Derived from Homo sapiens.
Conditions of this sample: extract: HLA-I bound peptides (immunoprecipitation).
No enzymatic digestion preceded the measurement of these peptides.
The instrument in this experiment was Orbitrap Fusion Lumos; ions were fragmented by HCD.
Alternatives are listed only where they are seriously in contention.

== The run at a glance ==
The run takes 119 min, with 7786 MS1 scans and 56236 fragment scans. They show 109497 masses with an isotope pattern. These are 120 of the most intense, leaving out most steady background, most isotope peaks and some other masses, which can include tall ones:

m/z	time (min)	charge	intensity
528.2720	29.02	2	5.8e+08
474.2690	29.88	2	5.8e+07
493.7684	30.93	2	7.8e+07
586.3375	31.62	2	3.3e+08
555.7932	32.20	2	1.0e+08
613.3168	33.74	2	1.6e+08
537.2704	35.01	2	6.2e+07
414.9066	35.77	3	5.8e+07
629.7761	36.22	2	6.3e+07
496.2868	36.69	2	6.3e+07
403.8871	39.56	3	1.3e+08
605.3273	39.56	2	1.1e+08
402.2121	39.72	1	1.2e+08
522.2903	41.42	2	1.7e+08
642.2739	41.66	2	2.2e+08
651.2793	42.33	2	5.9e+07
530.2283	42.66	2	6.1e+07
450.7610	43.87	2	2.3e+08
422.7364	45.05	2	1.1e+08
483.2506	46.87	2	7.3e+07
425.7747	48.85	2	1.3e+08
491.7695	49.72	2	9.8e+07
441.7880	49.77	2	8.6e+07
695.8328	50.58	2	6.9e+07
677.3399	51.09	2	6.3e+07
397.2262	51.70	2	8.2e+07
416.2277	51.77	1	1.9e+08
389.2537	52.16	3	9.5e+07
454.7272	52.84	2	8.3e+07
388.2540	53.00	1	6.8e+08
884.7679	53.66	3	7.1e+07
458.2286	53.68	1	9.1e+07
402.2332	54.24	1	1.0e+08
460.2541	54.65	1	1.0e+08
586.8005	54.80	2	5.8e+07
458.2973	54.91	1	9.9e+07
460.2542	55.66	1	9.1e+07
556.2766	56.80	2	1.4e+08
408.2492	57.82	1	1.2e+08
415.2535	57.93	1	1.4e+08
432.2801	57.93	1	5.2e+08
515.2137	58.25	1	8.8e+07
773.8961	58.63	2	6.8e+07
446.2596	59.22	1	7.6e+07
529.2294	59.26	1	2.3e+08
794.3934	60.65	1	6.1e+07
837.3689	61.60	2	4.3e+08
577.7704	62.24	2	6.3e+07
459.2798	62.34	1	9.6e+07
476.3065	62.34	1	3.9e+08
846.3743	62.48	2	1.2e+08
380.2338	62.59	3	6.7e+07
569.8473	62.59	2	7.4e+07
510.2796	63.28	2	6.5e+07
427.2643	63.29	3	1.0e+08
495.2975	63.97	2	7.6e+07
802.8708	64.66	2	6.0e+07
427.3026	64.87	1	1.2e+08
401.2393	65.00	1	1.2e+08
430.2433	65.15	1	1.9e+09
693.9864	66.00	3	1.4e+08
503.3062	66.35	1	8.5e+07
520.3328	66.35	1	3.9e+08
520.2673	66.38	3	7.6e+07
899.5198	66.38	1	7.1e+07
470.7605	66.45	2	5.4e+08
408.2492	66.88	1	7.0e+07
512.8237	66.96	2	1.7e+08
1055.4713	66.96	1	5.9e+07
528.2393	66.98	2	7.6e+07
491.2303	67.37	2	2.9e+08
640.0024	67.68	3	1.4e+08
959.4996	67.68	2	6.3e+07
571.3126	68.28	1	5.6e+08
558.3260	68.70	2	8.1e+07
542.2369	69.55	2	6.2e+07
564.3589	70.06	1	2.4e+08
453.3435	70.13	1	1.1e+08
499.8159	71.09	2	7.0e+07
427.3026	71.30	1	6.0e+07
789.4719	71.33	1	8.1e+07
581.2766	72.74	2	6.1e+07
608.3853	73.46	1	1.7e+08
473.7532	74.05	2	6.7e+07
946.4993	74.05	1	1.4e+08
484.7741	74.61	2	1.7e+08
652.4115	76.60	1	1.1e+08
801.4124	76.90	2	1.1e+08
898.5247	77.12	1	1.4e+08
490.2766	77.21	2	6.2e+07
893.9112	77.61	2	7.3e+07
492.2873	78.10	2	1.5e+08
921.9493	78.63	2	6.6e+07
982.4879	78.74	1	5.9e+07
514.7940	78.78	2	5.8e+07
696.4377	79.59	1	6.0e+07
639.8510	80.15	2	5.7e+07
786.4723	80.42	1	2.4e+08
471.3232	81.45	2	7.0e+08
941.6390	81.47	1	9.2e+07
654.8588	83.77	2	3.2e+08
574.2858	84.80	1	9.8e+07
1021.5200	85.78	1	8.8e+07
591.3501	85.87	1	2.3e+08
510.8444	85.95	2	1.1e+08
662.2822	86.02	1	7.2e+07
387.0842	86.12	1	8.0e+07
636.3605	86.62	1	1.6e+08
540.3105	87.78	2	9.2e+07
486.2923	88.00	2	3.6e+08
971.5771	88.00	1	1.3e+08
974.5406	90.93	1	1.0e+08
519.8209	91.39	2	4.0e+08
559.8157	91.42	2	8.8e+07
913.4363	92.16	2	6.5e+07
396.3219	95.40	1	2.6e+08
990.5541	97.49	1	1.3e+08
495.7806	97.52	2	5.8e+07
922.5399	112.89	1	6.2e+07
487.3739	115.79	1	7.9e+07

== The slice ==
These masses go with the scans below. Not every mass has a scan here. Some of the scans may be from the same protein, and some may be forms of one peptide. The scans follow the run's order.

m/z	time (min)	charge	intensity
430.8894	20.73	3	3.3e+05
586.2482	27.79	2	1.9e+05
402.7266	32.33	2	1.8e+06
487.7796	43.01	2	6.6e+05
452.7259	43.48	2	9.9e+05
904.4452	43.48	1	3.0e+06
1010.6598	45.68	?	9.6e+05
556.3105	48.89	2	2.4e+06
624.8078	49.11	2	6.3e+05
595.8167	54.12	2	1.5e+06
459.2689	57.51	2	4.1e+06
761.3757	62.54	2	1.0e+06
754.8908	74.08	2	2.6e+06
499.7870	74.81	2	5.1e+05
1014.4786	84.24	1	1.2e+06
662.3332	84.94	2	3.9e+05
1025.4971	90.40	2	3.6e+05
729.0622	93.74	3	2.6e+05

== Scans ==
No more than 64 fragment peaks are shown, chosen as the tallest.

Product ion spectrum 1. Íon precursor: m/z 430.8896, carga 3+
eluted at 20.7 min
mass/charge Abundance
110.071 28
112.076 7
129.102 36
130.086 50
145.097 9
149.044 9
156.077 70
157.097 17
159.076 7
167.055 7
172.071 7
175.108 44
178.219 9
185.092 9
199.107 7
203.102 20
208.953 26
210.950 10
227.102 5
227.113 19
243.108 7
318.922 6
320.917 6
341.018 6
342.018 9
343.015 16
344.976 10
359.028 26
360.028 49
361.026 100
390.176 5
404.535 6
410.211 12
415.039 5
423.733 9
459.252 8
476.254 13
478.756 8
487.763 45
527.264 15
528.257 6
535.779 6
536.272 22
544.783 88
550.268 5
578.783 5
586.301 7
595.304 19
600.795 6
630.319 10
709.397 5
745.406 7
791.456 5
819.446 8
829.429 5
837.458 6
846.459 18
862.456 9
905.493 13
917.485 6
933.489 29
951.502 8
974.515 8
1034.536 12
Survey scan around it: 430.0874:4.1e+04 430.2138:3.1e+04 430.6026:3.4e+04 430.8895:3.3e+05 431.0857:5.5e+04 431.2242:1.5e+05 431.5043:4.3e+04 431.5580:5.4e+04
Possible peptides:
- TTNGATARKYAH: high, 99%
From: Methylmalonate-semialdehyde/malonate-semialdehyde dehydrogenase [acylating], mitochondrial (ALDH6A1, Q02252)
Peak identities: {"110.071": "Imm-H", "156.077": "y1", "172.071": "int NG", "175.108": "a2", "185.092": "b2-H2O", "203.102": "b2", "227.113": "y2", "243.108": "int NGA", "390.176": "y3", "423.733": "y7 2+", "459.252": "y8 2+", "478.756": "y9-H2O 2+", "487.763": "y9 2+", "535.779": "y10-H2O 2+", "536.272": "y10-NH3 2+", "544.783": "y10 2+", "586.301": "y11-H2O 2+", "595.304": "y11 2+", "745.406": "y6", "829.429": "y7-NH3", "846.459": "y7", "917.485": "y8", "974.515": "y9"}

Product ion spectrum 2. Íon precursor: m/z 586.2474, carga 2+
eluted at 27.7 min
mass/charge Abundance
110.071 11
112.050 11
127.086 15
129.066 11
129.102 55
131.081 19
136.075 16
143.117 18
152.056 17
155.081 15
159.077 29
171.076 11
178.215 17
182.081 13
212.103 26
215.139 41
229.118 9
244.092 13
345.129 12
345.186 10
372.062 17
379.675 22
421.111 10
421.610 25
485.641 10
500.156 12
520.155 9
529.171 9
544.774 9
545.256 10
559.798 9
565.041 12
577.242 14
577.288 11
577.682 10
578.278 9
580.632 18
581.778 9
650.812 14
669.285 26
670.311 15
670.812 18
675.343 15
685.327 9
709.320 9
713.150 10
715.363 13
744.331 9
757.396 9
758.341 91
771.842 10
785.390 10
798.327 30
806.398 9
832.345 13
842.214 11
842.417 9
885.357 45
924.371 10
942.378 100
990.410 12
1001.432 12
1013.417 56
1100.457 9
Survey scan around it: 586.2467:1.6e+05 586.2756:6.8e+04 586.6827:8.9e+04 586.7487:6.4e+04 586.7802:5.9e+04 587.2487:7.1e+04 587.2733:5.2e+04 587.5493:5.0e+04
Possible peptides:
- ASAGSESRDEY: high, 99%
From: Choline dehydrogenase, mitochondrial (CHDH, Q8NE62)
Peak identities: {"131.081": "a2", "136.075": "Imm-Y", "159.077": "b2", "182.081": "y1", "212.103": "b3-H2O", "577.242": "p-H2O 2+", "669.285": "y5", "798.327": "y6", "885.357": "y7", "924.371": "y8-H2O", "942.378": "y8", "990.410": "b10", "1013.417": "y9", "1100.457": "y10"}

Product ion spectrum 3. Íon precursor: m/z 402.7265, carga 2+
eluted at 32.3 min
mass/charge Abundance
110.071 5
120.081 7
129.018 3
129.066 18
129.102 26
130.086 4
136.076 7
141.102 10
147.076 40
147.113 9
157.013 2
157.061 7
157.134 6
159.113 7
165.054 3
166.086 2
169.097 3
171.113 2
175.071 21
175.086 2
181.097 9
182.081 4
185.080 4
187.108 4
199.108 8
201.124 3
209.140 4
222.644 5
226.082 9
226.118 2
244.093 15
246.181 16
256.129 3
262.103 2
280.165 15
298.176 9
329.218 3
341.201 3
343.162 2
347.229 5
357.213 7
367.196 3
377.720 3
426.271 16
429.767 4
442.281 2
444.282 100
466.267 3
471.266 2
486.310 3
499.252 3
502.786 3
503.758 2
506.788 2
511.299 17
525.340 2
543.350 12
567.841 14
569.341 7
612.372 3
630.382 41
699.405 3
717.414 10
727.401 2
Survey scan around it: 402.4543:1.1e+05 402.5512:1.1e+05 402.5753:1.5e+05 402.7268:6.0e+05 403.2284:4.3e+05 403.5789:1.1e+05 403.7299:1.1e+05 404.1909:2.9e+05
Possible peptides:
- SSSVPTVK: high, 99%
From: Methylmalonate-semialdehyde/malonate-semialdehyde dehydrogenase [acylating], mitochondrial (ALDH6A1, Q02252)
Peak identities: {"129.102": "y1-H2O", "130.086": "y1-NH3", "147.076": "a2", "147.113": "y1", "157.061": "b2-H2O", "159.113": "int SV-CO", "169.097": "int SV-H2O", "171.113": "int PT-CO", "175.071": "b2", "181.097": "int PT-H2O", "187.108": "int SV", "199.108": "int PT", "201.124": "int TV", "222.644": "y4 2+", "244.093": "b3-H2O", "246.181": "y2", "262.103": "b3", "280.165": "int VPT-H2O", "298.176": "int VPT", "329.218": "y3-H2O", "343.162": "b4-H2O", "347.229": "y3", "426.271": "y4-H2O", "444.282": "y4", "525.340": "y5-H2O", "543.350": "y5", "612.372": "y6-H2O", "630.382": "y6", "699.405": "y7-H2O", "717.414": "y7"}

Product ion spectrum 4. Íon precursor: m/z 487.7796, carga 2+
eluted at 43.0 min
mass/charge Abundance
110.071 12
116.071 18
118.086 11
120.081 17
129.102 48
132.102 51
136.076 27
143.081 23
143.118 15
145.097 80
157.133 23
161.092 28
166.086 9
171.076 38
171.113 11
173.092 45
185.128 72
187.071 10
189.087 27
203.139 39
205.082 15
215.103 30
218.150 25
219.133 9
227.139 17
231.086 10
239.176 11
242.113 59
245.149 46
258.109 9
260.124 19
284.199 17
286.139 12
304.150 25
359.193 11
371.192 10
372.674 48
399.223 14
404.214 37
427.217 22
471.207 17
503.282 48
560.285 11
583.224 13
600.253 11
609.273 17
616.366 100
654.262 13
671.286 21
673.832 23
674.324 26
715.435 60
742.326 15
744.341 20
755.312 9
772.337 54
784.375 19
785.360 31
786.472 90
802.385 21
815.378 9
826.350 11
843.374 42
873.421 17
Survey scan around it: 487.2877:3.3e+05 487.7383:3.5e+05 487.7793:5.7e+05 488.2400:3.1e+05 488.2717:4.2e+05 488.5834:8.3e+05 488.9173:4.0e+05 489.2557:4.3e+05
Possible peptides:
- STAVLVGEAK: high, 99%
From: Methylmalonate-semialdehyde/malonate-semialdehyde dehydrogenase [acylating], mitochondrial (ALDH6A1, Q02252)
Peak identities: {"129.102": "y1-H2O", "161.092": "a2", "171.076": "b2-H2O", "189.087": "b2", "218.150": "y2", "242.113": "b3-H2O", "258.109": "int GEA", "260.124": "b3", "284.199": "int AVL", "286.139": "int VGE", "359.193": "b4", "399.223": "int LVGE", "404.214": "y4", "503.282": "y5", "616.366": "y6", "715.435": "y7", "786.472": "y8"}
Looks chimeric with: TAQNHGYAL, charge 2, m/z 487.74; its peaks: y1 132.102, b2 173.092, y2 203.139, y5 560.285, b6 609.273, y6 674.324, b7 772.337, y7 802.385, b8 843.374, y8 873.421

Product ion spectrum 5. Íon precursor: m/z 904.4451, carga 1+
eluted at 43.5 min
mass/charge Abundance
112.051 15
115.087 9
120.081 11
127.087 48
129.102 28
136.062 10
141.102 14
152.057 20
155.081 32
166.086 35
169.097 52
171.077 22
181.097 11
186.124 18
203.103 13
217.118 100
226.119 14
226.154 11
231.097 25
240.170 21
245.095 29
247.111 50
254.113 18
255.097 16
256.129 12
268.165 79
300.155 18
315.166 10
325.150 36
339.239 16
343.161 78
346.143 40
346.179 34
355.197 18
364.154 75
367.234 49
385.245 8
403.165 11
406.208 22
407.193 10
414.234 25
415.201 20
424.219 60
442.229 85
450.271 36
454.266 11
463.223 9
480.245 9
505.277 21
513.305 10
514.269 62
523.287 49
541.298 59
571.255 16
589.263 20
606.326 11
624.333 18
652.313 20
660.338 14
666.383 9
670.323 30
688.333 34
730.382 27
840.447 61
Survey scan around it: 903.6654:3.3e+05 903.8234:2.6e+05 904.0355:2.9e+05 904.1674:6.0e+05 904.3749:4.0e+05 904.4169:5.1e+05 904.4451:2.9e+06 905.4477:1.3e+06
Possible peptides:
- SSPAVVM[Oxidation]PT: high, 99%
From: Methylmalonate-semialdehyde/malonate-semialdehyde dehydrogenase [acylating], mitochondrial (ALDH6A1, Q02252)
Peak identities: {"217.118": "y2", "256.129": "int SPA", "268.165": "int PAV", "300.155": "y3-CH4SO", "315.166": "a4", "325.150": "b4-H2O", "343.161": "b4", "346.143": "y3-H2O", "346.179": "int VVM[Oxidation]", "355.197": "int SPAV", "364.154": "y3", "367.234": "int PAVV", "414.234": "a5", "424.219": "b5-H2O", "442.229": "b5", "463.223": "y4", "513.305": "a6", "514.269": "int PAVVM[Oxidation]", "523.287": "b6-H2O", "541.298": "b6", "624.333": "b7-CH4SO", "660.338": "a7", "666.383": "y7-CH4SO", "670.323": "b7-H2O", "688.333": "b7", "730.382": "y7", "840.447": "p-CH4SO"}

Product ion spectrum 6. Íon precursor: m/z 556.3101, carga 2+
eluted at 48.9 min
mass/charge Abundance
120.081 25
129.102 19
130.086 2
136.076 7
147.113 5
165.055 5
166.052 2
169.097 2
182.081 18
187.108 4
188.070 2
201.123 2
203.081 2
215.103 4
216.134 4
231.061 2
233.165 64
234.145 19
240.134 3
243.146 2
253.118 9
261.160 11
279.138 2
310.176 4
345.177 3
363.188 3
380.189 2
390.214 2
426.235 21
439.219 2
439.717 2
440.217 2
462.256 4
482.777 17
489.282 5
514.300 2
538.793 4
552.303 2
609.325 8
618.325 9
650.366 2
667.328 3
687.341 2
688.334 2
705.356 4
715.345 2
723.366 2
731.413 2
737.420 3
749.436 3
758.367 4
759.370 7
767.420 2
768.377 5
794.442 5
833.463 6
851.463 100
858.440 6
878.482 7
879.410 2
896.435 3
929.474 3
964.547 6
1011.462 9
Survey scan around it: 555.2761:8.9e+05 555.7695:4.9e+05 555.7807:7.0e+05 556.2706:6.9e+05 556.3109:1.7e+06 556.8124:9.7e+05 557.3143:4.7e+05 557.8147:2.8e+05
Possible peptides:
- FIGGKFVESK: high, 99%
From: Methylmalonate-semialdehyde/malonate-semialdehyde dehydrogenase [acylating], mitochondrial (ALDH6A1, Q02252)
Peak identities: {"120.081": "Imm-F", "129.102": "y1-H2O", "130.086": "y1-NH3", "147.113": "y1", "216.134": "y2-H2O", "233.165": "a2", "234.145": "y2", "243.146": "int GGK", "261.160": "b2", "345.177": "y3-H2O", "363.188": "y3", "390.214": "int GGKF", "426.235": "y8 2+", "462.256": "y4", "482.777": "y9 2+", "609.325": "y5", "650.366": "b6", "737.420": "y6", "749.436": "b7", "794.442": "y7", "851.463": "y8", "878.482": "b8", "964.547": "y9"}
Looks chimeric with: VDQTDLEKY, charge 2, m/z 555.77; its peaks: y1 182.081, b2 215.103, y2 310.176, y3 439.219, y4 552.303, y5 667.328, y6 768.377, y7 896.435, y8 1011.462

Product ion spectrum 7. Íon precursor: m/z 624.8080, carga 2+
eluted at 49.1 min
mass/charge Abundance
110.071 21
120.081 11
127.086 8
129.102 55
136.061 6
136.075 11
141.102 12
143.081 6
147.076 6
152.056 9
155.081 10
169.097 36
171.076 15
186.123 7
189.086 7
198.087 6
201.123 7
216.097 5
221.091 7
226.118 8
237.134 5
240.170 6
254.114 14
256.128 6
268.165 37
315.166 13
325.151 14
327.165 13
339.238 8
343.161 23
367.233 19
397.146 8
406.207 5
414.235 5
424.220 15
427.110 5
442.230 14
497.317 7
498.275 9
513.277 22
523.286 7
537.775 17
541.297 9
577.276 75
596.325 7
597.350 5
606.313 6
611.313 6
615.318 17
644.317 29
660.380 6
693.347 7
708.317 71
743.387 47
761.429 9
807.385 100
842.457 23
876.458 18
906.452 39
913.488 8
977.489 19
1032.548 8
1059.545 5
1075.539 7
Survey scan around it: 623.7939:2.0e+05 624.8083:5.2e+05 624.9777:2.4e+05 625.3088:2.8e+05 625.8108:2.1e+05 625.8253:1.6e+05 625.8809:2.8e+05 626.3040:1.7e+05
Against scan 5, the neutral mass is about 344.16 Da heavier. Recurring here: that scan's b4, b5 and b6. Shifted by that mass: that scan's y3 to 708.317 (y6 here), y4 to 807.385 (y7 here).
Possible peptides:
- SSPAVVMPTM[Oxidation]GR: high, 98%
From: Methylmalonate-semialdehyde/malonate-semialdehyde dehydrogenase [acylating], mitochondrial (ALDH6A1, Q02252)
Peak identities: {"141.102": "int PA-CO", "147.076": "a2", "169.097": "int PA", "254.114": "b3-H2O", "256.128": "int SPA", "268.165": "int PAV", "315.166": "a4", "325.151": "b4-H2O", "343.161": "b4", "367.233": "int PAVV", "414.235": "a5", "424.220": "b5-H2O", "442.230": "b5", "498.275": "int PAVVM", "513.277": "y5-CH4SO", "523.286": "b6-H2O", "537.775": "y10 2+", "541.297": "b6", "577.276": "y5", "644.317": "y6-CH4SO", "708.317": "y6", "743.387": "y7-CH4SO", "807.385": "y7", "842.457": "y8-CH4SO", "906.452": "y8", "913.488": "y9-CH4SO", "977.489": "y9"}

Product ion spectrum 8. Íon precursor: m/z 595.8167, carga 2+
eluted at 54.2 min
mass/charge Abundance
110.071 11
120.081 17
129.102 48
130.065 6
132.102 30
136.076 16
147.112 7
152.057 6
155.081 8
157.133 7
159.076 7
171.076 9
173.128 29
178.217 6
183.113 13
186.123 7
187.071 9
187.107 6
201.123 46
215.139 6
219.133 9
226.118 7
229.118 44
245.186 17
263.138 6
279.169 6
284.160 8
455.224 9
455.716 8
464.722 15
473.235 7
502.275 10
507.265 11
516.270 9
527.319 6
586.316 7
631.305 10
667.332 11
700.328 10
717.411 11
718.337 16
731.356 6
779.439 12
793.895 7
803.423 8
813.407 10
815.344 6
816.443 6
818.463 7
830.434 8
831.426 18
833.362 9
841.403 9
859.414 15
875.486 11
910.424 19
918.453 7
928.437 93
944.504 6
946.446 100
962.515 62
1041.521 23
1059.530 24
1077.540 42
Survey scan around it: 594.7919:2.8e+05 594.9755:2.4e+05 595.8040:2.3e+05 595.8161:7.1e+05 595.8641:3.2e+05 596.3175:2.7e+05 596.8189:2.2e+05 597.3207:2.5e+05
Possible peptides:
- IDSGTKEGASIL: high, 99%
From: Methylmalonate-semialdehyde/malonate-semialdehyde dehydrogenase [acylating], mitochondrial (ALDH6A1, Q02252)
Peak identities: {"132.102": "y1", "159.076": "int GT", "187.071": "int EG", "201.123": "a2", "229.118": "b2", "245.186": "y2", "464.722": "b10-H2O 2+", "717.411": "y7", "731.356": "b7", "818.463": "y8", "841.403": "b9-H2O", "859.414": "b9", "875.486": "y9", "918.453": "a10", "928.437": "b10-H2O", "944.504": "y10-H2O", "946.446": "b10", "962.515": "y10", "1041.521": "b11-H2O", "1059.530": "b11", "1077.540": "y11"}

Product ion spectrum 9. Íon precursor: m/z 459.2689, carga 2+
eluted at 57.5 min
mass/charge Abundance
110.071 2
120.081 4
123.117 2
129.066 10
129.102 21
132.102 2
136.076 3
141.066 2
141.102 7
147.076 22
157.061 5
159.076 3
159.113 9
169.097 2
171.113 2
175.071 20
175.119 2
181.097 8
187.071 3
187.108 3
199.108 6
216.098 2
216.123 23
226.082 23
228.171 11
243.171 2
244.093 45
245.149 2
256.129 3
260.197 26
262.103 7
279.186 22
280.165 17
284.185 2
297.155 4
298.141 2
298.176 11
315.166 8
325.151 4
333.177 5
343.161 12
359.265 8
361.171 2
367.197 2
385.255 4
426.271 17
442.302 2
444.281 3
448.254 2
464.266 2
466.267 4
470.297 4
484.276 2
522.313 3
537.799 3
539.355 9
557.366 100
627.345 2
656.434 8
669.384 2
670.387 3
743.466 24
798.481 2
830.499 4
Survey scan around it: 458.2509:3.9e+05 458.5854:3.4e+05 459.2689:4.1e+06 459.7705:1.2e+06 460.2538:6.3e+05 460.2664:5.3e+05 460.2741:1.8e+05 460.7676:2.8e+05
Against scan 3, this peptide measures about 113.08 Da heavier. Recurring here: that scan's b2 and b3. Moved by the same mass, divided by the ion's charge: that scan's y1 to 260.197 (y2 here), y2 to 359.265 (y3 here), y4 to 557.366 (y5 here), y4 2+ to 279.186 (y5 2+ here), y5 to 656.434 (y6 here).
Possible peptides:
- SSSVPTVKL: high, 99%
From: Methylmalonate-semialdehyde/malonate-semialdehyde dehydrogenase [acylating], mitochondrial (ALDH6A1, Q02252)
Peak identities: {"132.102": "y1", "147.076": "a2", "157.061": "b2-H2O", "159.113": "int SV-CO", "169.097": "int SV-H2O", "171.113": "int PT-CO", "175.071": "b2", "181.097": "int PT-H2O", "187.108": "int SV", "199.108": "int PT", "228.171": "int VK", "243.171": "y2-NH3", "244.093": "b3-H2O", "260.197": "y2", "262.103": "b3", "279.186": "y5 2+", "280.165": "int VPT-H2O", "298.176": "int VPT", "333.177": "a4", "343.161": "b4-H2O", "359.265": "y3", "361.171": "b4", "426.271": "int PTVK", "442.302": "y4-H2O", "539.355": "y5-H2O", "557.366": "y5", "656.434": "y6", "743.466": "y7", "830.499": "y8"}

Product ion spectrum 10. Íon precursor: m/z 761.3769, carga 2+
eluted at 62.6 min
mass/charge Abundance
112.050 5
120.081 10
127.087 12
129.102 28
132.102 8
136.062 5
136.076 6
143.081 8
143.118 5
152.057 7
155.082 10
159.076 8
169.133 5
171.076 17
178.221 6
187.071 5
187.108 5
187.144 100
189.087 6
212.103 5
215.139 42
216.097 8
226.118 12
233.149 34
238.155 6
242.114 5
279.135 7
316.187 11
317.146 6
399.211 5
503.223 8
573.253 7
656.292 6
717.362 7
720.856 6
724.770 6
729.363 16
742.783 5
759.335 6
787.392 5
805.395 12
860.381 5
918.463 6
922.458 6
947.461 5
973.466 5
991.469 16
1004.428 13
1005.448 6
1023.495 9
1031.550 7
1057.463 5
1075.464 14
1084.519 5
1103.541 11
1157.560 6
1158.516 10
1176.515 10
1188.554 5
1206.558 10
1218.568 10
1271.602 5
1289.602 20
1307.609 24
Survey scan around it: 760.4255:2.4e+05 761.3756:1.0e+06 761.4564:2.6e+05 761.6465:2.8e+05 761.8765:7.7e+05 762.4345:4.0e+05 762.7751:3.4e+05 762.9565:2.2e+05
Possible peptides:
- TITSQWKEEDATL: high, 99%
From: Methylmalonate-semialdehyde/malonate-semialdehyde dehydrogenase [acylating], mitochondrial (ALDH6A1, Q02252)
Peak identities: {"132.102": "y1", "159.076": "int DA-CO", "171.076": "int TS-H2O", "187.071": "int DA", "187.144": "a2", "189.087": "int TS", "215.139": "b2", "216.097": "int SQ", "233.149": "y2", "316.187": "b3", "317.146": "int TSQ", "503.223": "int TSQW", "717.362": "b6", "805.395": "y7", "973.466": "y8-H2O", "991.469": "y8", "1103.541": "b9", "1188.554": "y10-H2O", "1206.558": "y10", "1218.568": "b10", "1271.602": "b11-H2O", "1289.602": "b11", "1307.609": "y11"}

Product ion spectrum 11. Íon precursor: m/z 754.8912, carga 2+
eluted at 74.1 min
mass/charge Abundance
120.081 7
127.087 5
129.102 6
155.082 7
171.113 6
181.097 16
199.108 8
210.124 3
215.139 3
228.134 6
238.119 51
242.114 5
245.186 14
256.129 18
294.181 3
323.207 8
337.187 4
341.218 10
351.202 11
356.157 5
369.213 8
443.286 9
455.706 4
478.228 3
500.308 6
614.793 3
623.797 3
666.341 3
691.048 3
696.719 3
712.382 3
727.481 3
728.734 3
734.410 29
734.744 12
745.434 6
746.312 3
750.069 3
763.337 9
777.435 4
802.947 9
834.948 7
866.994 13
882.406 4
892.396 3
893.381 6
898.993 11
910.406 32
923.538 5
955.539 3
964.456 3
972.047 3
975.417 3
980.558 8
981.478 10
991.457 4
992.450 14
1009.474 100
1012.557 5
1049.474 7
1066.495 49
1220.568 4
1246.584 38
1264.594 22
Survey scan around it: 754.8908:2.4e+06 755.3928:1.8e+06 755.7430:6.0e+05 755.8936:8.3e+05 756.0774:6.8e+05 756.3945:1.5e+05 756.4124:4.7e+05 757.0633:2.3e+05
Possible peptides:
- KGYENGNFVGPTII: fairly high, 90%
From: Methylmalonate-semialdehyde/malonate-semialdehyde dehydrogenase [acylating], mitochondrial (ALDH6A1, Q02252)
Peak identities: {"120.081": "Imm-F", "127.087": "int GP-CO", "155.082": "int GP", "171.113": "int PT-CO", "181.097": "int PT-H2O", "199.108": "int PT", "215.139": "int TI", "238.119": "int GPT-H2O", "245.186": "y2", "256.129": "int GPT", "369.213": "int GPTI", "443.286": "y4", "455.706": "b8 2+", "478.228": "b4", "500.308": "y5", "623.797": "b12-H2O 2+", "746.312": "b7-NH3", "763.337": "b7", "882.406": "a8", "892.396": "b8-H2O", "893.381": "b8-NH3", "910.406": "b8", "981.478": "a9", "991.457": "b9-H2O", "992.450": "b9-NH3", "1009.474": "b9", "1049.474": "b10-NH3", "1066.495": "b10", "1246.584": "b12-H2O", "1264.594": "b12"}

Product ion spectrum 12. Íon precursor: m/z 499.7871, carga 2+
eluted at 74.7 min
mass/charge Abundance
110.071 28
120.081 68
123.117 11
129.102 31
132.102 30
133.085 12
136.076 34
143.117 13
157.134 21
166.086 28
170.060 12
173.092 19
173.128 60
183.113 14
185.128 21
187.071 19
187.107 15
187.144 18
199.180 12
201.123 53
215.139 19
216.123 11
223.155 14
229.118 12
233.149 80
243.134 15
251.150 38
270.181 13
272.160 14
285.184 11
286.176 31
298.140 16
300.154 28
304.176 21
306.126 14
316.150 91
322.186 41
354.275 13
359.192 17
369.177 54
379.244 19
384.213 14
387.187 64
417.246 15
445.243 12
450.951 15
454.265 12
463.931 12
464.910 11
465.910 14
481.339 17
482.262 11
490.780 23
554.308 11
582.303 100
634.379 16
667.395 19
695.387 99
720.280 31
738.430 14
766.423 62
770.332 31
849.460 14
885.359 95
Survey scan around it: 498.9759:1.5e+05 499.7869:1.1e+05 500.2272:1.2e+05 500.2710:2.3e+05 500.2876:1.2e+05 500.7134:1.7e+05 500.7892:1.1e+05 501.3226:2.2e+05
Possible peptides:
- HLAPYLATL: high, 99%
From: Mediator of RNA polymerase II transcription subunit 13-like (MED13L, Q71F56)
Peak identities: {"110.071": "Imm-H", "132.102": "y1", "136.076": "Imm-Y", "215.139": "y2-H2O", "223.155": "a2", "233.149": "y2", "251.150": "b2", "286.176": "y3-H2O", "304.176": "b3-H2O", "322.186": "b3", "445.243": "int LAPY", "490.780": "p-H2O 2+", "554.308": "a5", "582.303": "b5", "667.395": "a6", "695.387": "b6", "738.430": "a7", "766.423": "b7", "849.460": "b8-H2O"}

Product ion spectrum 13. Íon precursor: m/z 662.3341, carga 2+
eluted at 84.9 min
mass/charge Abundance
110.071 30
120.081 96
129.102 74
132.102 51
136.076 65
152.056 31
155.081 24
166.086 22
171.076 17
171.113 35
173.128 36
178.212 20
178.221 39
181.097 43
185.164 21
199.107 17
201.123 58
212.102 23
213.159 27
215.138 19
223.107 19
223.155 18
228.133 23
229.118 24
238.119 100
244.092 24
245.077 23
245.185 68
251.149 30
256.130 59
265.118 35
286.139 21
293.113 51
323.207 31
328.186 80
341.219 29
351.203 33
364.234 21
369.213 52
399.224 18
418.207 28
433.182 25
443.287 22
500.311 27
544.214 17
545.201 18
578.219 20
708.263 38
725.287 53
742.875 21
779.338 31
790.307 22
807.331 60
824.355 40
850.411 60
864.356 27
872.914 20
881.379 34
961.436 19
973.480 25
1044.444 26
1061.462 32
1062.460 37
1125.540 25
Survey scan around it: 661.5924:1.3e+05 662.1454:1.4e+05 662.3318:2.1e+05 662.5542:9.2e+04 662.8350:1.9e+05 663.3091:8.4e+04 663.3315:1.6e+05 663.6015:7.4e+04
Compared with scan 11, the neutral mass is about 185.11 Da lighter. Shared peaks include that scan's y2, y4 and y5. Moved by the same mass: that scan's b4 to 293.113 (b2 here), b7 to 578.219 (b5 here), b8 to 725.287 (b6 here), b9 to 824.355 (b7 here), b10 to 881.379 (b8 here).
Possible peptides:
- YENGNFVGPTII: high, 98%
From: Methylmalonate-semialdehyde/malonate-semialdehyde dehydrogenase [acylating], mitochondrial (ALDH6A1, Q02252)
Peak identities: {"120.081": "Imm-F", "132.102": "y1", "136.076": "Imm-Y", "238.119": "int GPT-H2O", "245.185": "y2", "256.130": "int GPT", "265.118": "a2", "293.113": "b2", "369.213": "int GPTI", "418.207": "int GNFV", "433.182": "int NGNF", "443.287": "y4", "500.311": "y5", "578.219": "b5", "708.263": "b6-NH3", "725.287": "b6", "807.331": "b7-NH3", "824.355": "b7", "864.356": "b8-NH3", "881.379": "b8", "1061.462": "b10-H2O", "1062.460": "b10-NH3"}

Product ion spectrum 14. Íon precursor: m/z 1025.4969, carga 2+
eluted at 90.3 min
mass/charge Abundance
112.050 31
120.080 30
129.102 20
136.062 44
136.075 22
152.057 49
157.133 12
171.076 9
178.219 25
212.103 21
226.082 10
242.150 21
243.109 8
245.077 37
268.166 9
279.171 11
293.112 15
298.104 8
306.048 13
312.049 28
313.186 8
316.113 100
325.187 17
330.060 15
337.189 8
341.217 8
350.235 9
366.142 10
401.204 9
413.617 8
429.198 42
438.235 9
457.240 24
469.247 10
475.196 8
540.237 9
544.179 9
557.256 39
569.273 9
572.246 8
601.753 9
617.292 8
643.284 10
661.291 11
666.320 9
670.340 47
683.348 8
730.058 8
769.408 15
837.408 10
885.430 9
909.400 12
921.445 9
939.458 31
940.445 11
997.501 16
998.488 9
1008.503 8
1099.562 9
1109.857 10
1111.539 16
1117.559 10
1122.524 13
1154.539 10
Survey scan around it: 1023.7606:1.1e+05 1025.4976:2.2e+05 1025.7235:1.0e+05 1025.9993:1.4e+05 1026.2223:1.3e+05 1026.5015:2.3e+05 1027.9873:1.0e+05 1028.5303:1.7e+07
Possible peptides:
- DEAIQIVNNNPYGNGTAIF: high, 99%
From: Methylmalonate-semialdehyde/malonate-semialdehyde dehydrogenase [acylating], mitochondrial (ALDH6A1, Q02252)
Peak identities: {"120.080": "Imm-F", "136.075": "Imm-Y", "245.077": "b2", "279.171": "y2", "298.104": "b3-H2O", "313.186": "int AIQ", "316.113": "b3", "341.217": "int QIV", "401.204": "a4", "429.198": "b4", "557.256": "b5", "670.340": "b6", "769.408": "b7", "921.445": "y9-H2O", "939.458": "y9", "997.501": "b9", "1111.539": "b10"}

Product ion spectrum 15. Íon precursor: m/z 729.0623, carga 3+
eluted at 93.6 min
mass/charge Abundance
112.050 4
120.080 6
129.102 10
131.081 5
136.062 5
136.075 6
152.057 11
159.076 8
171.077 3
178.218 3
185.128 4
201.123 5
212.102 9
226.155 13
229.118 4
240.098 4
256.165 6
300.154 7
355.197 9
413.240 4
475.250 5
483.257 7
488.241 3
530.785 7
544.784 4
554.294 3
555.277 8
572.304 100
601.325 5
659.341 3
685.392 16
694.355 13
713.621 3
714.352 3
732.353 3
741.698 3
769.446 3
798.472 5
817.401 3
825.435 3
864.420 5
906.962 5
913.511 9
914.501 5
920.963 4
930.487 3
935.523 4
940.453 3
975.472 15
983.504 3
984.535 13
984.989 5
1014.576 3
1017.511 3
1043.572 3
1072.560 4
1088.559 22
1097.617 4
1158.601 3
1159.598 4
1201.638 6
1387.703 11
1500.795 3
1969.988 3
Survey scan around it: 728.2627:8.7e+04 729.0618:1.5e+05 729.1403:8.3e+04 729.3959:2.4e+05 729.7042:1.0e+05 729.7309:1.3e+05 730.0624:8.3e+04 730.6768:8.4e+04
Possible peptides:
- ASASSTNLKDILADLIPKEQA: high, 99%
From: Citrate synthase, mitochondrial (CS, O75390)
Peak identities: {"131.081": "a2", "159.076": "b2", "185.128": "int LA", "201.123": "int DI-CO", "212.102": "b3-H2O", "226.155": "int PK", "229.118": "int DI", "300.154": "int LAD", "355.197": "int PKE", "413.240": "int DILA", "475.250": "y4", "483.257": "int PKEQ", "488.241": "b10 2+", "544.784": "b11 2+", "554.294": "y5-H2O", "555.277": "y5-NH3", "572.304": "y5", "601.325": "b12 2+", "685.392": "y6", "694.355": "b14 2+", "732.353": "b8", "798.472": "y7", "975.472": "b10", "984.535": "y9", "1088.559": "b11", "1097.617": "y10", "1201.638": "b12", "1387.703": "b14", "1500.795": "b15"}

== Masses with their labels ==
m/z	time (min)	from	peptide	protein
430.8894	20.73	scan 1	TTNGATARKYAH	ALDH6A1
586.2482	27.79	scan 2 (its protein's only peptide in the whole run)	ASAGSESRDEY	CHDH (rests on one peptide)
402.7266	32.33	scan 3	SSSVPTVK	ALDH6A1
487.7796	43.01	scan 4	STAVLVGEAK	ALDH6A1
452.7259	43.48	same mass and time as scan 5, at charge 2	SSPAVVM[Oxidation]PT	ALDH6A1
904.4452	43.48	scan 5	SSPAVVM[Oxidation]PT	ALDH6A1
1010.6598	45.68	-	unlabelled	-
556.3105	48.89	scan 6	FIGGKFVESK	ALDH6A1
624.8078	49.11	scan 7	SSPAVVMPTM[Oxidation]GR	ALDH6A1
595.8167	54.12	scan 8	IDSGTKEGASIL	ALDH6A1
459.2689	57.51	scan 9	SSSVPTVKL	ALDH6A1
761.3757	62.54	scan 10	TITSQWKEEDATL	ALDH6A1
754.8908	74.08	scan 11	KGYENGNFVGPTII	ALDH6A1
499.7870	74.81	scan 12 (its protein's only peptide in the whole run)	HLAPYLATL	MED13L (rests on one peptide)
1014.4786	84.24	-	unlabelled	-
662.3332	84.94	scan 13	YENGNFVGPTII	ALDH6A1
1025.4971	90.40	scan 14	DEAIQIVNNNPYGNGTAIF	ALDH6A1
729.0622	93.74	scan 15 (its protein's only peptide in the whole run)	ASASSTNLKDILADLIPKEQA	CS (rests on one peptide)

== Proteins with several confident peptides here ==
- Scans 1, 3, 4, 5, 6, 7, 8, 9, 10, 11, 13 and 14: 12 peptides of Methylmalonate-semialdehyde/malonate-semialdehyde dehydrogenase [acylating], mitochondrial (ALDH6A1, Q02252). These scans cover residues 34-52, 321-330, 371-382, 391-404, 432-462 and 511-535 of its 535 residues.